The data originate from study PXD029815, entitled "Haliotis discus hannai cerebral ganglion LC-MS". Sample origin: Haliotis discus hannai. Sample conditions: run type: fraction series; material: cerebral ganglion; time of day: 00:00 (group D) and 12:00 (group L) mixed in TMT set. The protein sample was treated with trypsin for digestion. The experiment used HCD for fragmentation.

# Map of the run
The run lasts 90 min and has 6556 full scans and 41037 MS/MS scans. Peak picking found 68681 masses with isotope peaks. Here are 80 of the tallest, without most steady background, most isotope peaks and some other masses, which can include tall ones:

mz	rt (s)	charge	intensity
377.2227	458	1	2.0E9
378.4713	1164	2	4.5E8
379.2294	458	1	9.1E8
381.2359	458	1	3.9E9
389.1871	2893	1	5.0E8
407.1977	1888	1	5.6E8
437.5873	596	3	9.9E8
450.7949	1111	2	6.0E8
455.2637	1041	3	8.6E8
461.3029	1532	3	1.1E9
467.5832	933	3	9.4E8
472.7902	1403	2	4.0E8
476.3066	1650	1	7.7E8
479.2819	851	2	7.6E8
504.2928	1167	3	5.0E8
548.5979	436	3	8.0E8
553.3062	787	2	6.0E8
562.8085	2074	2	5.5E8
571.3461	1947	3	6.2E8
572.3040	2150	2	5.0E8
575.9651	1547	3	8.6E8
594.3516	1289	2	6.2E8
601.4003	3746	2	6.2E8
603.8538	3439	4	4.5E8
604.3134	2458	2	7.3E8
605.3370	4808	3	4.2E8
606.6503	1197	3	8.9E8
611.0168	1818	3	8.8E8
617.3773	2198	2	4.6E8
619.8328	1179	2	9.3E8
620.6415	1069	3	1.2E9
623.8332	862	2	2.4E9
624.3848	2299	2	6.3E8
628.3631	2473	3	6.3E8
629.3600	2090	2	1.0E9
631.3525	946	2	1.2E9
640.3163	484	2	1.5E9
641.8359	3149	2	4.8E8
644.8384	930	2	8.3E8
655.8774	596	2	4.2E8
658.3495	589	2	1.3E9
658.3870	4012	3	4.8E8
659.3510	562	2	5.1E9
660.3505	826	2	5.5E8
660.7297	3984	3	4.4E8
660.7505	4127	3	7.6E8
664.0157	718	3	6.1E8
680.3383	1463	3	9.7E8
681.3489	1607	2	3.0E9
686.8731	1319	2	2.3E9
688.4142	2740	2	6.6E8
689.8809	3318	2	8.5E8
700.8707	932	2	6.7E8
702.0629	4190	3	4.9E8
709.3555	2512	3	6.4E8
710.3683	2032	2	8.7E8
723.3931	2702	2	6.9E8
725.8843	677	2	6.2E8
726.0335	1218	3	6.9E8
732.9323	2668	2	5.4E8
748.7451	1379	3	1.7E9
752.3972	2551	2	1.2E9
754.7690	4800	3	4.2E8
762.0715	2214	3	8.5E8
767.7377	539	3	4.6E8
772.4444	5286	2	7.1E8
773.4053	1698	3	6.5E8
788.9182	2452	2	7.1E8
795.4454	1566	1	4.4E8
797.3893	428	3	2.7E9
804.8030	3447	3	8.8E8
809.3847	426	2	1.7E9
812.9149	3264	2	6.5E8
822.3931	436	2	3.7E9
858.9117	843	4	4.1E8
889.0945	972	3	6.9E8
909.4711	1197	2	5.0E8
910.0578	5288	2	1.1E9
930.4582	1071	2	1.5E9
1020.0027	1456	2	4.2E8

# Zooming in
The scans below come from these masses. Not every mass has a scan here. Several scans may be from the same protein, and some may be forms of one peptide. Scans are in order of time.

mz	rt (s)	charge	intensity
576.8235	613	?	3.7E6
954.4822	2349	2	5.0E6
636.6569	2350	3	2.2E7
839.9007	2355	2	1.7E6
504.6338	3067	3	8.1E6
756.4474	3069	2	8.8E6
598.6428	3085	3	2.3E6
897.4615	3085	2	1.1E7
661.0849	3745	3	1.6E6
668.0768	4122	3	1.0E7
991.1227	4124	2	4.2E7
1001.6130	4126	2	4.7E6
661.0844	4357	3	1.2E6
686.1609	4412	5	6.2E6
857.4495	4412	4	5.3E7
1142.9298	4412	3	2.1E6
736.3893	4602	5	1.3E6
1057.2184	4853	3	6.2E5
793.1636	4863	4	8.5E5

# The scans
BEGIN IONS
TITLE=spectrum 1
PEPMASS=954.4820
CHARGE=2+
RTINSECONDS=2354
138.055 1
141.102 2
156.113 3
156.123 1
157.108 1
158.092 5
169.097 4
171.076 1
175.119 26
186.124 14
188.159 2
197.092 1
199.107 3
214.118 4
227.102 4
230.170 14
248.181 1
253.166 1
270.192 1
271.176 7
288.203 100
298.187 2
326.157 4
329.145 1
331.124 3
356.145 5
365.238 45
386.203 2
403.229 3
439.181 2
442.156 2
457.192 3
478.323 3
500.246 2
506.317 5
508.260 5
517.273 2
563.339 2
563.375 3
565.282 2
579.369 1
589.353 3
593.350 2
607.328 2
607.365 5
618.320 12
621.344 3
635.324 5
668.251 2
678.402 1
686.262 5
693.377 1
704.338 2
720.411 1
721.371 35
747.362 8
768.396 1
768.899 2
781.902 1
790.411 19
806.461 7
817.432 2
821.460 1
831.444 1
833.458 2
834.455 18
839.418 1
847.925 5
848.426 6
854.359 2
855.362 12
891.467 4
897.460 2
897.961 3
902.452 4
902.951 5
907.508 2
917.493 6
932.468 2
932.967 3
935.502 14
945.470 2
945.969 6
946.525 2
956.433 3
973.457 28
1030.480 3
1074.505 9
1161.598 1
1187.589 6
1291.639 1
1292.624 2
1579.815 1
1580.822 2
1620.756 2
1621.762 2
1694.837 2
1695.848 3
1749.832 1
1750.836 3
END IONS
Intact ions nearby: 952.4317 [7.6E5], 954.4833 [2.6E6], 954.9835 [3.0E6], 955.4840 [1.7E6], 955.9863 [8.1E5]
Labelled peaks:
* 175.12 = y1
* 288.20 = y2
* 403.23 = y3
* 517.27 = y4
* 618.32 = y5
* 747.36 = y6
* 973.46 = y8
* 1074.51 = y9
* 1187.59 = y10
* 721.37 = b4
* 834.46 = b5
* 935.50 = b6
* 1161.60 = b8
* 1620.76 = b12
* 157.11 = y1-H2O
* 158.09 = y1-NH3
* 270.19 = y2-H2O
* 271.18 = y2-NH3
* 386.20 = y3-NH3
* 500.25 = y4-NH3
* 956.43 = y8-NH3
* 704.34 = b4-NH3
* 817.43 = b5-NH3
* 917.49 = b6-H2O
* 693.38 = a4
* 806.46 = a5
* 907.51 = a6
* 945.47 = parent-H2O²⁺
* 945.97 = parent-NH3²⁺
* 199.11 = TP internal
* 227.10 = PE internal
* 331.12 = TND internal
* 356.15 = PEE internal
* 457.19 = TPEE internal
* 686.26 = PEETND internal
* 230.17 = cleaved tag
* 1621.76 = b12+i
First choice: [TMT6plex]-NVDYLTPEETNDLR
Certainty: confident
Lower-ranked matches: none
From: Hemocyanin type 1 (A0A7R6RYX0, Haliotis discus)

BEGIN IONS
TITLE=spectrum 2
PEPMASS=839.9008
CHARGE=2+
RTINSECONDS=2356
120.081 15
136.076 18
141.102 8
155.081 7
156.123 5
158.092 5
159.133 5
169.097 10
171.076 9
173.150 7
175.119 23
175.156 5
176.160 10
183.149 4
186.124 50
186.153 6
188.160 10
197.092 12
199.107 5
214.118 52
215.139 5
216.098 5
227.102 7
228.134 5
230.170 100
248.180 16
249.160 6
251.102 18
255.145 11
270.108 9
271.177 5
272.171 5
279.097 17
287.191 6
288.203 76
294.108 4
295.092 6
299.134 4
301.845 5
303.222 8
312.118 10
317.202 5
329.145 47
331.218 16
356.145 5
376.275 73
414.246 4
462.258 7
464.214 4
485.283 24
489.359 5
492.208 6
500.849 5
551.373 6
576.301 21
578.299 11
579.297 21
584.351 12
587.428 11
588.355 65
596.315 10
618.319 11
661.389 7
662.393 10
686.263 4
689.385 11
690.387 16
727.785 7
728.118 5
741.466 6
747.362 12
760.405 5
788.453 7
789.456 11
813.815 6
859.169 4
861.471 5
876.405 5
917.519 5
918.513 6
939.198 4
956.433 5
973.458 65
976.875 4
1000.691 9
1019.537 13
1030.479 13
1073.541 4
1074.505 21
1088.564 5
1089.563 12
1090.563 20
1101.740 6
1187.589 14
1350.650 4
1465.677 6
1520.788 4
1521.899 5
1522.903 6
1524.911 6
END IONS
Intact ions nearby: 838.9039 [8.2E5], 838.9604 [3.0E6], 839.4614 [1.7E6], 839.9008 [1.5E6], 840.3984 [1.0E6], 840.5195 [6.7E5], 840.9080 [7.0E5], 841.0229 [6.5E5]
Compared with scan 1, this peptide measures about 229.16 Da lighter. Shared peaks include that scan's y1, y2, y5, y6, y8, y9 and y10. Shifted by that mass: that scan's b4 to 492.21.
Labelled peaks:
* 175.12 = y1
* 288.20 = y2
* 618.32 = y5
* 747.36 = y6
* 876.41 = y7
* 973.46 = y8
* 1074.51 = y9
* 1187.59 = y10
* 1350.65 = y11
* 1465.68 = y12
* 214.12 = b2
* 329.15 = b3
* 492.21 = b4
* 158.09 = y1-NH3
* 271.18 = y2-NH3
* 956.43 = y8-NH3
* 197.09 = b2-NH3
* 312.12 = b3-NH3
* 186.12 = a2
* 464.21 = a4
* 356.15 = PEE internal
* 686.26 = PEETND internal
* 136.08 = imm. Y
First choice: NVDYLTPEETNDLR
Certainty: confident
Lower-ranked matches: none
From: Hemocyanin type 1 (A0A7R6RYX0, Haliotis discus)

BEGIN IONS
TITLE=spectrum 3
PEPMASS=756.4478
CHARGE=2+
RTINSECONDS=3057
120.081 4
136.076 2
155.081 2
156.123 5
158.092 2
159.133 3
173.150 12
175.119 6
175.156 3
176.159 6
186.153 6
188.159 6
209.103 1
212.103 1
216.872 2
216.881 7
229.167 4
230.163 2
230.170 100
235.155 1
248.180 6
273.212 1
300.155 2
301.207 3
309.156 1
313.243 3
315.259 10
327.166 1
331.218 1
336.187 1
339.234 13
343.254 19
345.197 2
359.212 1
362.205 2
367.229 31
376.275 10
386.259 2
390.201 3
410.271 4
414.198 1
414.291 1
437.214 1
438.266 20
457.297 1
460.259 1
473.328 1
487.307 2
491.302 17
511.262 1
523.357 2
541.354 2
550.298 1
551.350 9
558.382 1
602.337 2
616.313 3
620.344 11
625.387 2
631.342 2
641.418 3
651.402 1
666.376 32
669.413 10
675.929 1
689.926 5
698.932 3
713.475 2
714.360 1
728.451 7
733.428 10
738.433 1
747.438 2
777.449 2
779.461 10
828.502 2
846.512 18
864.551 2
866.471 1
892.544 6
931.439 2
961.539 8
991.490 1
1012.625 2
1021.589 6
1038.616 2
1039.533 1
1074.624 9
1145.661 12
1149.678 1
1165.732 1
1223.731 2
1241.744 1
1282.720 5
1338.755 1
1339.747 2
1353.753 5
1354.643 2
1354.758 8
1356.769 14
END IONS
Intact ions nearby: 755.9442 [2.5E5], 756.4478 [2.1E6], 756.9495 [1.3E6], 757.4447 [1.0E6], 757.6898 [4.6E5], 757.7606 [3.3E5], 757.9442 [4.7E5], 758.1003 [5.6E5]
Labelled peaks:
* 491.30 = y2
* 620.34 = y3
* 733.43 = y4
* 846.51 = y5
* 961.54 = y6
* 1074.62 = y7
* 1145.66 = y8
* 367.23 = b1
* 438.27 = b2
* 551.35 = b3
* 666.38 = b4
* 779.46 = b5
* 892.54 = b6
* 1021.59 = b7
* 689.93 = b8²⁺
* 602.34 = y3-H2O
* 828.50 = y5-H2O
* 339.23 = a1
* 410.27 = a2
* 523.36 = a3
* 864.55 = a6
* 747.44 = parent-H2O²⁺
* 300.16 = ALD internal
* 713.48 = LLEK[TMT6plex] internal
* 230.17 = cleaved tag
First choice: [TMT6plex]-HALDLLEK[TMT6plex]D
Certainty: confident
Lower-ranked matches: none
From: Hemocyanin type 1 (A0A7R6RYX0, Haliotis discus)

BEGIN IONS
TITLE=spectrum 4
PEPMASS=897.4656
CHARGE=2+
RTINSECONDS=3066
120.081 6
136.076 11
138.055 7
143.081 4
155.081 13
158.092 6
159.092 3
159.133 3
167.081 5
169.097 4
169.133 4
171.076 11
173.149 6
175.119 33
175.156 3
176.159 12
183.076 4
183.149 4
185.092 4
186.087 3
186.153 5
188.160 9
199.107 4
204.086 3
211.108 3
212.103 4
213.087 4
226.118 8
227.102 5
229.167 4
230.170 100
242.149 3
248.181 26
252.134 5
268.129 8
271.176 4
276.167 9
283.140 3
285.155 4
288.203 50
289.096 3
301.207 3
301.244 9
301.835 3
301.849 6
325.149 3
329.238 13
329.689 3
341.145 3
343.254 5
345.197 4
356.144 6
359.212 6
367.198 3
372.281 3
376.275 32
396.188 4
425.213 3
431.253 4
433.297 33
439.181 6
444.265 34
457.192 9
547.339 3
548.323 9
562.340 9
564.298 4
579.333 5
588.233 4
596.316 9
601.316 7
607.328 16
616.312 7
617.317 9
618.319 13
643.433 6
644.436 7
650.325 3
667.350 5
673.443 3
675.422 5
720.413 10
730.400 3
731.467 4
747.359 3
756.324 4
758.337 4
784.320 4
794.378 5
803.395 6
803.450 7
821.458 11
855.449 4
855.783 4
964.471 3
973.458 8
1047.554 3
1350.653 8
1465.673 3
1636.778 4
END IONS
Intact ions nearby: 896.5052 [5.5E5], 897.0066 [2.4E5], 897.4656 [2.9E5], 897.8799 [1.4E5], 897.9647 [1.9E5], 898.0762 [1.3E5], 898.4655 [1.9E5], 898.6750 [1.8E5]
Against scan 1, the neutral mass is about 114.03 Da lighter. The peaks in common include scan 1's y1, y2, y5, y6 and y8. Shifted by that mass: scan 1's b4 to 607.33 (b3 here), b5 to 720.41 (b4 here), b6 to 821.46 (b5 here), b8 to 1047.55 (b7 here).
Labelled peaks:
* 175.12 = y1
* 288.20 = y2
* 618.32 = y5
* 747.36 = y6
* 973.46 = y8
* 1350.65 = y11
* 1465.67 = y12
* 329.24 = b1
* 444.27 = b2
* 607.33 = b3
* 720.41 = b4
* 821.46 = b5
* 1047.55 = b7
* 158.09 = y1-NH3
* 271.18 = y2-NH3
* 803.45 = b5-H2O
* 301.24 = a1
* 579.33 = a3
* 356.14 = PEE internal
* 457.19 = TPEE internal
* 136.08 = imm. Y
* 230.17 = cleaved tag
First choice: [TMT6plex]-VDYLTPEETNDLR
Certainty: fairly confident
Lower-ranked matches: none
From: Hemocyanin type 1 (A0A7R6RYX0, Haliotis discus)

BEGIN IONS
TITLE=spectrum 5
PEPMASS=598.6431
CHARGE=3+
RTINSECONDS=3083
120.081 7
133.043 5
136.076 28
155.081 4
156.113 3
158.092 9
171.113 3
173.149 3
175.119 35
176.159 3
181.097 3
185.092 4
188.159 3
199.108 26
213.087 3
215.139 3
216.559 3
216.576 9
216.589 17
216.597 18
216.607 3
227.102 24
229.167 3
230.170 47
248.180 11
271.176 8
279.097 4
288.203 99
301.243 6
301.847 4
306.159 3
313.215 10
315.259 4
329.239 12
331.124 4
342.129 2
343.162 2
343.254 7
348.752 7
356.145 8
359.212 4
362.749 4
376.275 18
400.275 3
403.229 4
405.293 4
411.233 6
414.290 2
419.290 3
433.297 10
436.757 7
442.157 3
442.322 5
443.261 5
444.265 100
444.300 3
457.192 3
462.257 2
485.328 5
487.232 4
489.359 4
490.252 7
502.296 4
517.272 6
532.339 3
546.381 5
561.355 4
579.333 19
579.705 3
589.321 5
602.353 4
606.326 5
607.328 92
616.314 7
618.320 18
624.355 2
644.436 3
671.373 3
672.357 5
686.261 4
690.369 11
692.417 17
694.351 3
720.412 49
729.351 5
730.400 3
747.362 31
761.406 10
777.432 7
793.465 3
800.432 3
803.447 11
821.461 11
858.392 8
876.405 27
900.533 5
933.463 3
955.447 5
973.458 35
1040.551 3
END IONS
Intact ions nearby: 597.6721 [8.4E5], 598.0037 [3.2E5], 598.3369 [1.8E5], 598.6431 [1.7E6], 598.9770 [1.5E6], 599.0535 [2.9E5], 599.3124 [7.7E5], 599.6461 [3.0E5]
Same neutral mass as scan 4, in a different charge state and at about the same time. The peaks in common include scan 4's b3, b4, b5, y1, y2, y5, y6 and y8.
Labelled peaks:
* 175.12 = y1
* 288.20 = y2
* 403.23 = y3
* 517.27 = y4
* 618.32 = y5
* 747.36 = y6
* 876.41 = y7
* 973.46 = y8
* 487.23 = y8²⁺
* 329.24 = b1
* 444.27 = b2
* 607.33 = b3
* 720.41 = b4
* 821.46 = b5
* 158.09 = y1-NH3
* 271.18 = y2-NH3
* 729.35 = y6-H2O
* 858.39 = y7-H2O
* 955.45 = y8-H2O
* 589.32 = b3-H2O
* 803.45 = b5-H2O
* 301.24 = a1
* 579.33 = a3
* 692.42 = a4
* 793.47 = a5
* 171.11 = TP-CO internal
* 181.10 = TP-H2O internal
* 199.11 = TP internal
* 215.14 = LT internal
* 227.10 = PE internal
* 279.10 = DY internal
* 331.12 = TND internal
* 343.16 = NDL internal
* 356.15 = PEE internal
* 457.19 = TPEE internal
* 686.26 = PEETND internal
* 136.08 = imm. Y
* 230.17 = cleaved tag
First choice: [TMT6plex]-VDYLTPEETNDLR
Certainty: confident
Lower-ranked matches: none
From: Hemocyanin type 1 (A0A7R6RYX0, Haliotis discus)

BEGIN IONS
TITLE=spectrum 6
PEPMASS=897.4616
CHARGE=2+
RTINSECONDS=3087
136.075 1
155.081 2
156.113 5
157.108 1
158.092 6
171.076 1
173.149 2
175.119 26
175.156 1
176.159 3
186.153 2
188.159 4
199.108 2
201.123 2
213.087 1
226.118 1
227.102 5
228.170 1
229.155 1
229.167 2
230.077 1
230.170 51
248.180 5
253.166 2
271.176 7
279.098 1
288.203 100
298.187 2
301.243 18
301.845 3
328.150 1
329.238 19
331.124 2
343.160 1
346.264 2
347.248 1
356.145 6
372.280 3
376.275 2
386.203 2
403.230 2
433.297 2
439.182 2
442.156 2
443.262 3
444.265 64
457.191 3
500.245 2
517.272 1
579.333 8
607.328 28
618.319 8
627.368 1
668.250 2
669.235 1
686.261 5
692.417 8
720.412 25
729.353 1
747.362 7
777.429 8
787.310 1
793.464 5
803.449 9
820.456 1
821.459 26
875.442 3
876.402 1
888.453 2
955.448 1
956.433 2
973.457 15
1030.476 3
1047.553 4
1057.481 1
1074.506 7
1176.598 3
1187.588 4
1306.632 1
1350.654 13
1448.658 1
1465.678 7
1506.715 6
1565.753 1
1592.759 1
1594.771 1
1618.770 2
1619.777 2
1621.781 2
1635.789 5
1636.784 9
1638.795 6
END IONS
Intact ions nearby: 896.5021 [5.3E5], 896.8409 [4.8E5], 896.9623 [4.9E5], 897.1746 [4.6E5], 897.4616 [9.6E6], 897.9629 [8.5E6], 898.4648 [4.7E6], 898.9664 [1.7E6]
The same neutral mass as scan 5, at another charge and at about the same time. The peaks in common include scan 5's y1, y2, y3, y4, y5, y6, y7 and y8.
Labelled peaks:
* 175.12 = y1
* 288.20 = y2
* 403.23 = y3
* 517.27 = y4
* 618.32 = y5
* 747.36 = y6
* 876.40 = y7
* 973.46 = y8
* 1074.51 = y9
* 1187.59 = y10
* 1350.65 = y11
* 1465.68 = y12
* 329.24 = b1
* 444.27 = b2
* 607.33 = b3
* 720.41 = b4
* 821.46 = b5
* 1047.55 = b7
* 1176.60 = b8
* 1506.72 = b11
* 157.11 = y1-H2O
* 158.09 = y1-NH3
* 271.18 = y2-NH3
* 386.20 = y3-NH3
* 500.25 = y4-NH3
* 729.35 = y6-H2O
* 955.45 = y8-H2O
* 956.43 = y8-NH3
* 1057.48 = y9-NH3
* 1448.66 = y12-NH3
* 803.45 = b5-H2O
* 301.24 = a1
* 579.33 = a3
* 692.42 = a4
* 793.46 = a5
* 888.45 = parent-H2O²⁺
* 199.11 = TP internal
* 227.10 = PE internal
* 230.08 = ND internal
* 279.10 = DY internal
* 328.15 = TPE internal
* 331.12 = TND internal
* 343.16 = NDL internal
* 356.15 = PEE internal
* 457.19 = TPEE internal
* 686.26 = PEETND internal
* 136.08 = imm. Y
* 230.17 = cleaved tag
First choice: [TMT6plex]-VDYLTPEETNDLR
Certainty: confident
Lower-ranked matches: none
From: Hemocyanin type 1 (A0A7R6RYX0, Haliotis discus)

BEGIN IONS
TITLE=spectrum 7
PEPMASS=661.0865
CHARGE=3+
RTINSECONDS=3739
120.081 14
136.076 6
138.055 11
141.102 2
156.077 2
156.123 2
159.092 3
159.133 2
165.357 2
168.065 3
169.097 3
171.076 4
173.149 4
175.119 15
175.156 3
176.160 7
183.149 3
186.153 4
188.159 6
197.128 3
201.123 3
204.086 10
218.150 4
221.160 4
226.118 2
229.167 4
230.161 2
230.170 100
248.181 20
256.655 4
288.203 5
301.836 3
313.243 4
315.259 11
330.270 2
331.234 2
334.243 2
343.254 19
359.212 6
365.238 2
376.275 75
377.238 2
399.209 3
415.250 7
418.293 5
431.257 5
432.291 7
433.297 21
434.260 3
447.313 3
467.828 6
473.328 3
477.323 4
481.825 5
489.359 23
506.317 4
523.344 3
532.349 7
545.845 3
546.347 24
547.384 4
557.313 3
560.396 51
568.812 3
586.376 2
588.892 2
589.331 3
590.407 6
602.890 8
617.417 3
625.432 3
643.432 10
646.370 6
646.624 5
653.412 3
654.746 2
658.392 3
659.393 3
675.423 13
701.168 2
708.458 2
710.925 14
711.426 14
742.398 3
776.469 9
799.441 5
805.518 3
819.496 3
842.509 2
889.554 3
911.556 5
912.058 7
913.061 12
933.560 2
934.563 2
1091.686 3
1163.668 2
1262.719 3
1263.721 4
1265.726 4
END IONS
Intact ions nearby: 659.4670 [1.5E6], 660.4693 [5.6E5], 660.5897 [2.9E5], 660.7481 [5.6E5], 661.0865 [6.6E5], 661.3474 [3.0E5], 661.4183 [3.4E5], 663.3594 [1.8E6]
Labelled peaks:
* 376.28 = y1
* 489.36 = y2
* 560.40 = y3
* 675.42 = y4
* 776.47 = y5
* 889.55 = y6
* 819.50 = y10²⁺
* 343.25 = b1
* 506.32 = b2
* 432.29 = b3²⁺
* 481.83 = b4²⁺
* 1091.69 = b5
* 546.35 = b5²⁺
* 602.89 = b6²⁺
* 653.41 = b7²⁺
* 710.93 = b8²⁺
* 658.39 = y4-NH3
* 315.26 = a1
* 654.75 = parent-H2O³⁺
* 586.38 = K[TMT6plex]VE internal
* 136.08 = imm. Y
* 230.17 = cleaved tag
* 659.39 = y4-NH3+i
* 711.43 = b8²⁺+i
First choice: [TMT6plex]-LYK[TMT6plex]VEITDALK[TMT6plex] selected as M+1
Certainty: confident
Lower-ranked matches: none
From: Hemocyanin type 1 (A0A7R6RYX0, Haliotis discus)

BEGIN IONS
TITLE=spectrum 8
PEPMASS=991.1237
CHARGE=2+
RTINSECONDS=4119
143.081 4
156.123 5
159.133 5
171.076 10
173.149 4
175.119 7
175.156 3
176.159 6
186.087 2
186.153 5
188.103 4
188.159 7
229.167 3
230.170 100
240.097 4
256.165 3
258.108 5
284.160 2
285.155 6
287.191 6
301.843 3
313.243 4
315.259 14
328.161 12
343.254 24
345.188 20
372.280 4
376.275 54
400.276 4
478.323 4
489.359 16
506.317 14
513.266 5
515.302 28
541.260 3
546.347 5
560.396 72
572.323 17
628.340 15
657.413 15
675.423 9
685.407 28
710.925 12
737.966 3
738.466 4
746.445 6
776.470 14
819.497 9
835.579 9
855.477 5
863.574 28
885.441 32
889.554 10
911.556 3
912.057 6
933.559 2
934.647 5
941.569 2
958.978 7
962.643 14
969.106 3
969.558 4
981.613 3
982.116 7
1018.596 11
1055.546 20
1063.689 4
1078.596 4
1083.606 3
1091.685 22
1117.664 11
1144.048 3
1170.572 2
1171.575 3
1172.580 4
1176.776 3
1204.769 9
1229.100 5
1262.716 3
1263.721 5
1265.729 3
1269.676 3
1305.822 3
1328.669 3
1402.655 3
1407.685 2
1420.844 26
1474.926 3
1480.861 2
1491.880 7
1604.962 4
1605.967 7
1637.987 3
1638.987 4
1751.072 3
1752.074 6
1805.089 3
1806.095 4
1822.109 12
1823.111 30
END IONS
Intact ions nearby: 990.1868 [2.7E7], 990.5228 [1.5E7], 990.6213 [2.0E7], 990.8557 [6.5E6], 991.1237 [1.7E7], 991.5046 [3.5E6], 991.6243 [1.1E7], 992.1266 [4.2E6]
Labelled peaks:
* 376.28 = y1
* 489.36 = y2
* 560.40 = y3
* 675.42 = y4
* 776.47 = y5
* 889.55 = y6
* 1018.60 = y7
* 1117.66 = y8
* 1474.93 = y9
* 737.97 = y9²⁺
* 1637.99 = y10
* 819.50 = y10²⁺
* 343.25 = b1
* 506.32 = b2
* 863.57 = b3
* 962.64 = b4
* 1091.69 = b5
* 546.35 = b5²⁺
* 1204.77 = b6
* 1305.82 = b7
* 1420.84 = b8
* 710.93 = b8²⁺
* 1491.88 = b9
* 746.45 = b9²⁺
* 1604.96 = b10
* 657.41 = y4-H2O
* 315.26 = a1
* 478.32 = a2
* 835.58 = a3
* 934.65 = a4
* 1063.69 = a5
* 1176.78 = a6
* 981.61 = parent-H2O²⁺
* 982.12 = parent-NH3²⁺
* 230.17 = cleaved tag
* 738.47 = y9²⁺+i
* 1605.97 = b10+i
* 1638.99 = y10+i
First choice: [TMT6plex]-LYK[TMT6plex]VEITDALK[TMT6plex] selected as M+1
Certainty: confident
Lower-ranked matches: none
From: Hemocyanin type 1 (A0A7R6RYX0, Haliotis discus)

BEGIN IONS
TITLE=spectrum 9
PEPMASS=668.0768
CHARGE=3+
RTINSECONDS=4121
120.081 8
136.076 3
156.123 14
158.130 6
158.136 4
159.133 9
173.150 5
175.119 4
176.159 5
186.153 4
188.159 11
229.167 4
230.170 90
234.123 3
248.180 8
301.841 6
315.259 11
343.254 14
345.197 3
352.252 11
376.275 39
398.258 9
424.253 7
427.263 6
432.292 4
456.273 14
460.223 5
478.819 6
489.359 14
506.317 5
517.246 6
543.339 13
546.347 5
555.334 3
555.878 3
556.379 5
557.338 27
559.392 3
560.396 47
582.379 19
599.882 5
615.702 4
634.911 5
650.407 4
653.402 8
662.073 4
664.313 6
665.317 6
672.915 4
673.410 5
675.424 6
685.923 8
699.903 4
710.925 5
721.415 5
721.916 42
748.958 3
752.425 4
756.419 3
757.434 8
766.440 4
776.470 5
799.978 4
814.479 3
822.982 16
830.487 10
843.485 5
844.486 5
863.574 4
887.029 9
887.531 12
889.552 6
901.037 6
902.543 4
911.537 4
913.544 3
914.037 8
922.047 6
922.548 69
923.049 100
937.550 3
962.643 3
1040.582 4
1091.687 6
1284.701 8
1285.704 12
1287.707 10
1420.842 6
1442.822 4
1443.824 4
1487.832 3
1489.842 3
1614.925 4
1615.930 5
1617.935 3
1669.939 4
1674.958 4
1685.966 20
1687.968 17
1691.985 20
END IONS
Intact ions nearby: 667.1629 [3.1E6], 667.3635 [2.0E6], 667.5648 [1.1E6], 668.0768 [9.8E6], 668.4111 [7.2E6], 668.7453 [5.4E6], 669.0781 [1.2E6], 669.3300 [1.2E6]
Labelled peaks: -
First choice: unassigned

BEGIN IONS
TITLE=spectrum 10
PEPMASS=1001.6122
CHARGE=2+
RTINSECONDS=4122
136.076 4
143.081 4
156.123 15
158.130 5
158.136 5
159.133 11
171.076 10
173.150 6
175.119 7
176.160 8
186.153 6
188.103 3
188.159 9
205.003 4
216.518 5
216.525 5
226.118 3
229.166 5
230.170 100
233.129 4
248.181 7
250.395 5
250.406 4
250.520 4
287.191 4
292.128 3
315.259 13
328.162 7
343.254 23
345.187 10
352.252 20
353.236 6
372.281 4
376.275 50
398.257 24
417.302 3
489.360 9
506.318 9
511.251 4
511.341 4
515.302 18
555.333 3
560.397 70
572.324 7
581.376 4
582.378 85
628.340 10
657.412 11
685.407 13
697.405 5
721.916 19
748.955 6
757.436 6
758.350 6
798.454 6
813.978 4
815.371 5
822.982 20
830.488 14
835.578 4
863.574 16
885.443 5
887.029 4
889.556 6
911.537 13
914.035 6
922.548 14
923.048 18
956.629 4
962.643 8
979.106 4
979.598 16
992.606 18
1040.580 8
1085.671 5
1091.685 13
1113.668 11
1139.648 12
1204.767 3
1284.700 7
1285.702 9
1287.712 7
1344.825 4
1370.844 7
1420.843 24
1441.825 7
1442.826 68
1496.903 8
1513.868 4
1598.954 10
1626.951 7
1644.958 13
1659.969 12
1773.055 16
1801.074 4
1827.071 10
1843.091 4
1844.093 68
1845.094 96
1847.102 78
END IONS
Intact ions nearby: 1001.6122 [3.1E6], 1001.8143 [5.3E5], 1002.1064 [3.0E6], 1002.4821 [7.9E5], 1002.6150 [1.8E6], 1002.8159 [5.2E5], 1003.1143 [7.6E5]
Labelled peaks:
* 376.28 = y1
* 489.36 = y2
* 560.40 = y3
* 697.41 = y4
* 798.45 = y5
* 911.54 = y6
* 1040.58 = y7
* 1139.65 = y8
* 1496.90 = y9
* 748.96 = y9²⁺
* 1659.97 = y10
* 830.49 = y10²⁺
* 343.25 = b1
* 506.32 = b2
* 863.57 = b3
* 962.64 = b4
* 1091.69 = b5
* 1204.77 = b6
* 1442.83 = b8
* 721.92 = b8²⁺
* 1513.87 = b9
* 757.44 = b9²⁺
* 1626.95 = b10
* 813.98 = b10²⁺
* 315.26 = a1
* 835.58 = a3
* 1598.95 = a10
* 992.61 = parent-H2O²⁺
* 136.08 = imm. Y
* 230.17 = cleaved tag
First choice: [TMT6plex]-LYK[TMT6plex]VEITDALK[TMT6plex], carrying a sodium ion in place of a proton (+21.982 Da) at an undetermined site
Certainty: fairly confident
Lower-ranked matches: none
From: Hemocyanin type 1 (A0A7R6RYX0, Haliotis discus)

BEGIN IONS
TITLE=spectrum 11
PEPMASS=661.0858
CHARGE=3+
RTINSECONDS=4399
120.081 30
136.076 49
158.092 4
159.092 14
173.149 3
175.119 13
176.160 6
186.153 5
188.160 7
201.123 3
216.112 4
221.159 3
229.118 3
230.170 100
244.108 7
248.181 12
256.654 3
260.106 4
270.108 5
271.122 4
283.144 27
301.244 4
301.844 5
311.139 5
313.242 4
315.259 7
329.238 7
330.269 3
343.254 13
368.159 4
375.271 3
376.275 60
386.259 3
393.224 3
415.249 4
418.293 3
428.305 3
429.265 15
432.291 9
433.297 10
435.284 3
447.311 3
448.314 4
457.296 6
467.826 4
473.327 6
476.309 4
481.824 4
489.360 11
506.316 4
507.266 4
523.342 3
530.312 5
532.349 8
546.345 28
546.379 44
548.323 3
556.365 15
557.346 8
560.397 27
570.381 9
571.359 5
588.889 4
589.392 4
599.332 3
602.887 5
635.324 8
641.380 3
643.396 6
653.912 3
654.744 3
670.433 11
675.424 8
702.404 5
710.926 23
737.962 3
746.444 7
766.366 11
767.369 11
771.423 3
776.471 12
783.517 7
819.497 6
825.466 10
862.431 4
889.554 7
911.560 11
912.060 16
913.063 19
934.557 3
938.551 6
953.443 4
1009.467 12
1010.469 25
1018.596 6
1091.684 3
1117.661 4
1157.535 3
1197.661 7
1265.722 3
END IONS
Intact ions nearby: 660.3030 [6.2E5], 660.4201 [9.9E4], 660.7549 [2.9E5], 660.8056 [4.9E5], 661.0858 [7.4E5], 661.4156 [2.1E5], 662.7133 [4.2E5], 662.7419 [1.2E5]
Labelled peaks:
* 376.28 = y1
* 489.36 = y2
* 560.40 = y3
* 675.42 = y4
* 776.47 = y5
* 889.55 = y6
* 1018.60 = y7
* 1117.66 = y8
* 737.96 = y9²⁺
* 819.50 = y10²⁺
* 343.25 = b1
* 506.32 = b2
* 432.29 = b3²⁺
* 481.82 = b4²⁺
* 1091.68 = b5
* 546.35 = b5²⁺
* 602.89 = b6²⁺
* 710.93 = b8²⁺
* 746.44 = b9²⁺
* 315.26 = a1
* 654.74 = parent-H2O³⁺
* 136.08 = imm. Y
* 230.17 = cleaved tag
First choice: [TMT6plex]-LYK[TMT6plex]VEITDALK[TMT6plex] selected as M+1
Certainty: confident
Lower-ranked matches: none
From: Hemocyanin type 1 (A0A7R6RYX0, Haliotis discus)

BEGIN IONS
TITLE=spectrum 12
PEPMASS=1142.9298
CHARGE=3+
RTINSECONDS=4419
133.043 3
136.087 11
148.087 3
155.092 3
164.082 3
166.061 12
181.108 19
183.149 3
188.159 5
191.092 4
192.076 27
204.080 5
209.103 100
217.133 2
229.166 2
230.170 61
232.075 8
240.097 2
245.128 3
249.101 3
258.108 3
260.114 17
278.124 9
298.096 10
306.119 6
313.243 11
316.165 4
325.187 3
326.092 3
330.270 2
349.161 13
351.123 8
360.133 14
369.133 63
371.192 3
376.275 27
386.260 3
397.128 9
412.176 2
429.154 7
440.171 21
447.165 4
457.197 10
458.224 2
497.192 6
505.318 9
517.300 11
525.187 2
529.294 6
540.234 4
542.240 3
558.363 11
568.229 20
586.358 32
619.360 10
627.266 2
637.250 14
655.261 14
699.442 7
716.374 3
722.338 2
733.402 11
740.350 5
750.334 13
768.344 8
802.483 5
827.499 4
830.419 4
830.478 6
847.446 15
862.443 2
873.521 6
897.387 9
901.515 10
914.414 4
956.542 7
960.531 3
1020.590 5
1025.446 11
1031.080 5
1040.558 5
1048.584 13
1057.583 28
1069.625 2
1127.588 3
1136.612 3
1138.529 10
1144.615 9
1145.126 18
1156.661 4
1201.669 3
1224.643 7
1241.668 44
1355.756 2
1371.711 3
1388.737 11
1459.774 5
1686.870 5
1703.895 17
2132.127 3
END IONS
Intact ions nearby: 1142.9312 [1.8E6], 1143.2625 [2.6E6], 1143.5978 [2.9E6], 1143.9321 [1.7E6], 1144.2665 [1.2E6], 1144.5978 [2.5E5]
Labelled peaks:
* 376.28 = y1
* 505.32 = y2
* 619.36 = y3
* 733.40 = y4
* 847.45 = y5
* 960.53 = y6
* 1057.58 = y7
* 529.29 = y7²⁺
* 1144.62 = y8
* 1241.67 = y9
* 1388.74 = y10
* 1459.77 = y11
* 1703.90 = y13
* 1031.08 = y14²⁺
* 1145.13 = y16²⁺
* 1201.67 = y17²⁺
* 209.10 = b2
* 369.13 = b3
* 440.17 = b4
* 568.23 = b5
* 655.26 = b6
* 768.34 = b7
* 897.39 = b8
* 1025.45 = b9
* 1138.53 = b10
* 862.44 = b13²⁺
* 716.37 = y4-NH3
* 830.42 = y5-NH3
* 1040.56 = y7-NH3
* 1127.59 = y8-NH3
* 1224.64 = y9-NH3
* 1371.71 = y10-NH3
* 1686.87 = y13-NH3
* 1136.61 = y16-NH3²⁺
* 191.09 = b2-H2O
* 351.12 = b3-H2O
* 637.25 = b6-H2O
* 750.33 = b7-H2O
* 181.11 = a2
* 412.18 = a4
* 540.23 = a5
* 627.27 = a6
* 740.35 = a7
* 204.08 = C[Carbamidomethyl]A-CO internal
* 217.13 = PF-CO internal
* 232.08 = C[Carbamidomethyl]A internal
* 240.10 = EQ-H2O internal
* 245.13 = PF internal
* 258.11 = EQ internal
* 298.10 = HC[Carbamidomethyl] internal
* 316.17 = PFA internal
* 325.19 = PLN internal
* 360.13 = C[Carbamidomethyl]AQ internal
* 371.19 = IEQ internal
* 447.17 = C[Carbamidomethyl]AQS internal
* 458.22 = QSIE internal
* 497.19 = HC[Carbamidomethyl]AQ internal
* 586.36 = PMK[TMT6plex] internal
* 699.44 = LPMK[TMT6plex] internal
* 830.48 = PMK[TMT6plex]PF internal
* 901.52 = PMK[TMT6plex]PFA internal
* 133.04 = imm. C(cam)
* 230.17 = cleaved tag
First choice: AHC[Carbamidomethyl]AQSIEQLPMK[TMT6plex]PFAFPSPLNNNEK[TMT6plex]
Certainty: confident
Lower-ranked matches: none
From: Hemocyanin type 1 (A0A7R6RYX0, Haliotis discus)

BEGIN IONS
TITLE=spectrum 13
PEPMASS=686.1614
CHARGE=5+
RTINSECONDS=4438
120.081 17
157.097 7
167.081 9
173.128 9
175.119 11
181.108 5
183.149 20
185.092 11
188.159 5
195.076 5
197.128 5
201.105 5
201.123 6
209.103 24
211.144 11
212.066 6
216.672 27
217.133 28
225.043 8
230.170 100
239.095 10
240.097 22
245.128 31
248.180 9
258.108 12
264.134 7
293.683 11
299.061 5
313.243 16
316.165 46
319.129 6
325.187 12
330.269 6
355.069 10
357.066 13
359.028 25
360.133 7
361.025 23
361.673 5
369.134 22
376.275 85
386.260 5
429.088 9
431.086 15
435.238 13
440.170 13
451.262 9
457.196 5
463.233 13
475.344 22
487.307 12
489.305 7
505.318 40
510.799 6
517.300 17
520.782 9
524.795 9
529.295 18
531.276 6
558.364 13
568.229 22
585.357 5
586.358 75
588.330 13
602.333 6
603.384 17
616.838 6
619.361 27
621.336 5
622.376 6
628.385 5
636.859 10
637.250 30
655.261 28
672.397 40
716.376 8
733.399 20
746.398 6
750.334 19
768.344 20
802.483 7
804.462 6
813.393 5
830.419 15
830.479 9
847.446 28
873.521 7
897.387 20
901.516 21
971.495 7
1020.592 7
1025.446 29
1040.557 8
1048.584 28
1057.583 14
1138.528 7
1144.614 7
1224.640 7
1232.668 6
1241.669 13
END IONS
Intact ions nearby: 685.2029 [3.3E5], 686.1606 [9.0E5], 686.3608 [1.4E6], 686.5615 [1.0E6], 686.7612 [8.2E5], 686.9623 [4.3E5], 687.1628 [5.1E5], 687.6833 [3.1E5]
Same neutral mass as scan 12, at another charge and at about the same time. Recurring here: that scan's y2, y3, y4, y5, y7, y7²⁺, y8 and y9.
Labelled peaks:
* 376.28 = y1
* 505.32 = y2
* 619.36 = y3
* 733.40 = y4
* 847.45 = y5
* 1057.58 = y7
* 529.30 = y7²⁺
* 1144.61 = y8
* 1241.67 = y9
* 621.34 = y9²⁺
* 209.10 = b2
* 369.13 = b3
* 440.17 = b4
* 568.23 = b5
* 655.26 = b6
* 768.34 = b7
* 897.39 = b8
* 1025.45 = b9
* 1138.53 = b10
* 487.31 = y2-H2O
* 602.33 = y3-NH3
* 716.38 = y4-NH3
* 830.42 = y5-NH3
* 1040.56 = y7-NH3
* 520.78 = y7-NH3²⁺
* 1224.64 = y9-NH3
* 637.25 = b6-H2O
* 319.13 = b6-H2O²⁺
* 750.33 = b7-H2O
* 181.11 = a2
* 316.17 = PFA internal
* 325.19 = PLN internal
* 360.13 = C[Carbamidomethyl]AQ internal
* 463.23 = PFAF internal
* 586.36 = PMK[TMT6plex] internal
* 830.48 = PMK[TMT6plex]PF internal
* 901.52 = PMK[TMT6plex]PFA internal
* 120.08 = imm. F
* 230.17 = cleaved tag
First choice: AHC[Carbamidomethyl]AQSIEQLPMK[TMT6plex]PFAFPSPLNNNEK[TMT6plex]
Certainty: confident
Lower-ranked matches: none
From: Hemocyanin type 1 (A0A7R6RYX0, Haliotis discus)

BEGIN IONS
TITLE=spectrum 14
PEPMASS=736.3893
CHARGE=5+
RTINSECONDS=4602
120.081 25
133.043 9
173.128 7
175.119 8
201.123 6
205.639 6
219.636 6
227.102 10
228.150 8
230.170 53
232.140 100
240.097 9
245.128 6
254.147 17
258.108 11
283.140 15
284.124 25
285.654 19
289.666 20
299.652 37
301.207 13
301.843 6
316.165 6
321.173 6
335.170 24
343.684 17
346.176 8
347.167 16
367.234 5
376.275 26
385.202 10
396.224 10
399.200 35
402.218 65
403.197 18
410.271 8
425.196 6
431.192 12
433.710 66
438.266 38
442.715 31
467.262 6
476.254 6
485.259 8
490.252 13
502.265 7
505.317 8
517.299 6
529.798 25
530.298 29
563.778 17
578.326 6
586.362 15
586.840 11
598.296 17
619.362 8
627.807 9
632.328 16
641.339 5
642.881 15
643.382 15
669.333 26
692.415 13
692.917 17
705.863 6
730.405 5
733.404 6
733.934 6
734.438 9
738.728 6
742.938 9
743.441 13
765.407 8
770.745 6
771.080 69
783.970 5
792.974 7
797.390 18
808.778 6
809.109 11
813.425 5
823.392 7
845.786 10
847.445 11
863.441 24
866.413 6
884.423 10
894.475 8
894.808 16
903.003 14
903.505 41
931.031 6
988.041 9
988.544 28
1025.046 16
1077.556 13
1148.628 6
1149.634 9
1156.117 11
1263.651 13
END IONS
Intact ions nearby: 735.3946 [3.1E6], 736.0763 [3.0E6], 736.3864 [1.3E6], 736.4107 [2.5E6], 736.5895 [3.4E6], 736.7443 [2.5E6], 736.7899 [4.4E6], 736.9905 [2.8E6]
Labelled peaks: -
First choice: unidentified

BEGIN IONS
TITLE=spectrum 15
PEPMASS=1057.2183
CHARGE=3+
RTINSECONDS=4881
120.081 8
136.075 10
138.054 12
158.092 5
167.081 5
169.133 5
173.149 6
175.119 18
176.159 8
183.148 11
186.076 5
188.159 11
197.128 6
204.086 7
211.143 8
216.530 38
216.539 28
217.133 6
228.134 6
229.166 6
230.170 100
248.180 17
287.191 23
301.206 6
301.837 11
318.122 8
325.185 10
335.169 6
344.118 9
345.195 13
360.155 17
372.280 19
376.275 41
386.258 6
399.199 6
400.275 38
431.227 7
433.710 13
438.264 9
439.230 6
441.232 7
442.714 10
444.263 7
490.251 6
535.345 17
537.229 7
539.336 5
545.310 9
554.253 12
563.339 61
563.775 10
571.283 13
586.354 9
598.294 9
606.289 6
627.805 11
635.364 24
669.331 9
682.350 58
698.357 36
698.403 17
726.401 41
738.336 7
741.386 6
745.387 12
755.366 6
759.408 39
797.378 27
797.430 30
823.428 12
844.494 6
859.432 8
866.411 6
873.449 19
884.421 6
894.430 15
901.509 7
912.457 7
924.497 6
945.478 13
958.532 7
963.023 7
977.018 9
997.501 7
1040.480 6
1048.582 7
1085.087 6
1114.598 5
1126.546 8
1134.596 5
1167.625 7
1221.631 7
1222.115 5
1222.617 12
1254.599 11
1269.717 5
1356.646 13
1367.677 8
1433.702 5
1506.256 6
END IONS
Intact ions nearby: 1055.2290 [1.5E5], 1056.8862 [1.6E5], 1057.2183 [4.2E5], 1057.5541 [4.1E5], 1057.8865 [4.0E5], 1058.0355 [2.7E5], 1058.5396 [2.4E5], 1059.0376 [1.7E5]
Labelled peaks:
* 571.28 = y5
* 755.37 = y7
* 301.21 = b1
* 438.26 = b2
* 598.29 = b3
* 669.33 = b4
* 335.17 = b4²⁺
* 797.38 = b5
* 399.20 = b5²⁺
* 884.42 = b6
* 442.71 = b6²⁺
* 997.50 = b7
* 1126.55 = b8
* 563.78 = b8²⁺
* 1254.60 = b9
* 627.81 = b9²⁺
* 1367.68 = b10
* 977.02 = b13²⁺
* 1134.60 = b16²⁺
* 344.12 = y3-NH3
* 554.25 = y5-NH3
* 738.34 = y7-NH3
* 866.41 = b6-H2O
* 433.71 = b6-H2O²⁺
* 490.25 = b7-H2O²⁺
* 120.08 = imm. F
* 230.17 = cleaved tag
First choice: [TMT6plex]-AHC[Carbamidomethyl]AQSIEQLPMK[TMT6plex]PFAFPSPLNNN
Certainty: confident
Lower-ranked matches: none
From: Hemocyanin type 1 (A0A7R6RYX0, Haliotis discus)

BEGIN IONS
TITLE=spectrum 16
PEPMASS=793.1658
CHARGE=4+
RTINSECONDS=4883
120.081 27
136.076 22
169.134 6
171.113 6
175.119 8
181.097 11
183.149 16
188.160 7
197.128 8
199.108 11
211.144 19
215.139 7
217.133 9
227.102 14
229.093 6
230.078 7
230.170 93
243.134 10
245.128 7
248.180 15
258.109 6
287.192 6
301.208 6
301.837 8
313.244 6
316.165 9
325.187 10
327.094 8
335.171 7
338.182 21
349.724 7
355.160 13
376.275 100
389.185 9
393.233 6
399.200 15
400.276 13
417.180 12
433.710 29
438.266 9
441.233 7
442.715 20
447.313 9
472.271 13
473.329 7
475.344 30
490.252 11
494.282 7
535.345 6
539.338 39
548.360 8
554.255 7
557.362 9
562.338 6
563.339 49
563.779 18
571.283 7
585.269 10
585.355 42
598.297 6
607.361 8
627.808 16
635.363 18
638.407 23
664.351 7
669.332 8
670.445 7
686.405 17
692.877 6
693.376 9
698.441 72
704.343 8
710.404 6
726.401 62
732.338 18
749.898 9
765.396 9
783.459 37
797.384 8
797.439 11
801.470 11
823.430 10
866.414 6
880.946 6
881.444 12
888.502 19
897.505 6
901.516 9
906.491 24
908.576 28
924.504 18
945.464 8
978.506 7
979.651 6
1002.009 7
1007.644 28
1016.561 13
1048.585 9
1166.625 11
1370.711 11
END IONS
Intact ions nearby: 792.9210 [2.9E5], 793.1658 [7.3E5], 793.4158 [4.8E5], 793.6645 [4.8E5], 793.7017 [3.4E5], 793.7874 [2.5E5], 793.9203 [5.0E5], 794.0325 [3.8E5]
Same neutral mass as scan 15, in a different charge state and at about the same time. Shared peaks include that scan's b3, b4, b4²⁺, b5²⁺, b6²⁺, b8²⁺, b9²⁺ and y5.
Labelled peaks:
* 571.28 = y5
* 301.21 = b1
* 438.27 = b2
* 598.30 = b3
* 669.33 = b4
* 335.17 = b4²⁺
* 399.20 = b5²⁺
* 442.72 = b6²⁺
* 563.78 = b8²⁺
* 627.81 = b9²⁺
* 229.09 = y2-H2O
* 230.08 = y2-NH3
* 554.26 = y5-NH3
* 866.41 = b6-H2O
* 433.71 = b6-H2O²⁺
* 490.25 = b7-H2O²⁺
* 120.08 = imm. F
* 230.17 = cleaved tag
First choice: [TMT6plex]-AHC[Carbamidomethyl]AQSIEQLPMK[TMT6plex]PFAFPSPLNNN
Certainty: fairly confident
Lower-ranked matches: none
From: Hemocyanin type 1 (A0A7R6RYX0, Haliotis discus)

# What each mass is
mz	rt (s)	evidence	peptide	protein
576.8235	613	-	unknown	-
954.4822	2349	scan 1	[TMT6plex]-NVDYLTPEETNDLR	Hemocyanin type 1 (A0A7R6RYX0)
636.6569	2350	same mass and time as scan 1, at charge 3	[TMT6plex]-NVDYLTPEETNDLR	Hemocyanin type 1 (A0A7R6RYX0)
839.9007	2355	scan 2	NVDYLTPEETNDLR	Hemocyanin type 1 (A0A7R6RYX0)
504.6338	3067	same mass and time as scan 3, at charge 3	[TMT6plex]-HALDLLEK[TMT6plex]D	Hemocyanin type 1 (A0A7R6RYX0)
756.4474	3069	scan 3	[TMT6plex]-HALDLLEK[TMT6plex]D	Hemocyanin type 1 (A0A7R6RYX0)
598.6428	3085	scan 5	[TMT6plex]-VDYLTPEETNDLR	Hemocyanin type 1 (A0A7R6RYX0)
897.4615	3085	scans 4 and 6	[TMT6plex]-VDYLTPEETNDLR	Hemocyanin type 1 (A0A7R6RYX0)
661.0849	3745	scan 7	[TMT6plex]-LYK[TMT6plex]VEITDALK[TMT6plex] selected as M+1	Hemocyanin type 1 (A0A7R6RYX0)
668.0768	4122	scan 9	unknown	-
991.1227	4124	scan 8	[TMT6plex]-LYK[TMT6plex]VEITDALK[TMT6plex] selected as M+1	Hemocyanin type 1 (A0A7R6RYX0)
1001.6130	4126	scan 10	[TMT6plex]-LYK[TMT6plex]VEITDALK[TMT6plex] plus a sodium ion in place of a proton (+21.982 Da), site not determined	Hemocyanin type 1 (A0A7R6RYX0)
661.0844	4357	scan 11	[TMT6plex]-LYK[TMT6plex]VEITDALK[TMT6plex] selected as M+1	Hemocyanin type 1 (A0A7R6RYX0)
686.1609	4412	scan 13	AHC[Carbamidomethyl]AQSIEQLPMK[TMT6plex]PFAFPSPLNNNEK[TMT6plex]	Hemocyanin type 1 (A0A7R6RYX0)
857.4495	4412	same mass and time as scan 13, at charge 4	AHC[Carbamidomethyl]AQSIEQLPMK[TMT6plex]PFAFPSPLNNNEK[TMT6plex]	Hemocyanin type 1 (A0A7R6RYX0)
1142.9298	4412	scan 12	AHC[Carbamidomethyl]AQSIEQLPMK[TMT6plex]PFAFPSPLNNNEK[TMT6plex]	Hemocyanin type 1 (A0A7R6RYX0)
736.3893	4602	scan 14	unknown	-
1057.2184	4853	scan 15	[TMT6plex]-AHC[Carbamidomethyl]AQSIEQLPMK[TMT6plex]PFAFPSPLNNN	Hemocyanin type 1 (A0A7R6RYX0)
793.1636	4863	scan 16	[TMT6plex]-AHC[Carbamidomethyl]AQSIEQLPMK[TMT6plex]PFAFPSPLNNN	Hemocyanin type 1 (A0A7R6RYX0)

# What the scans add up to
- Scans 1, 2, 3, 4, 5, 6, 7, 8, 10, 11, 12, 13, 15 and 16: 6 peptides of Hemocyanin type 1 (A0A7R6RYX0, Haliotis discus). These scans cover residues 673-698, 793-803 and 858-880 of its 3420 residues.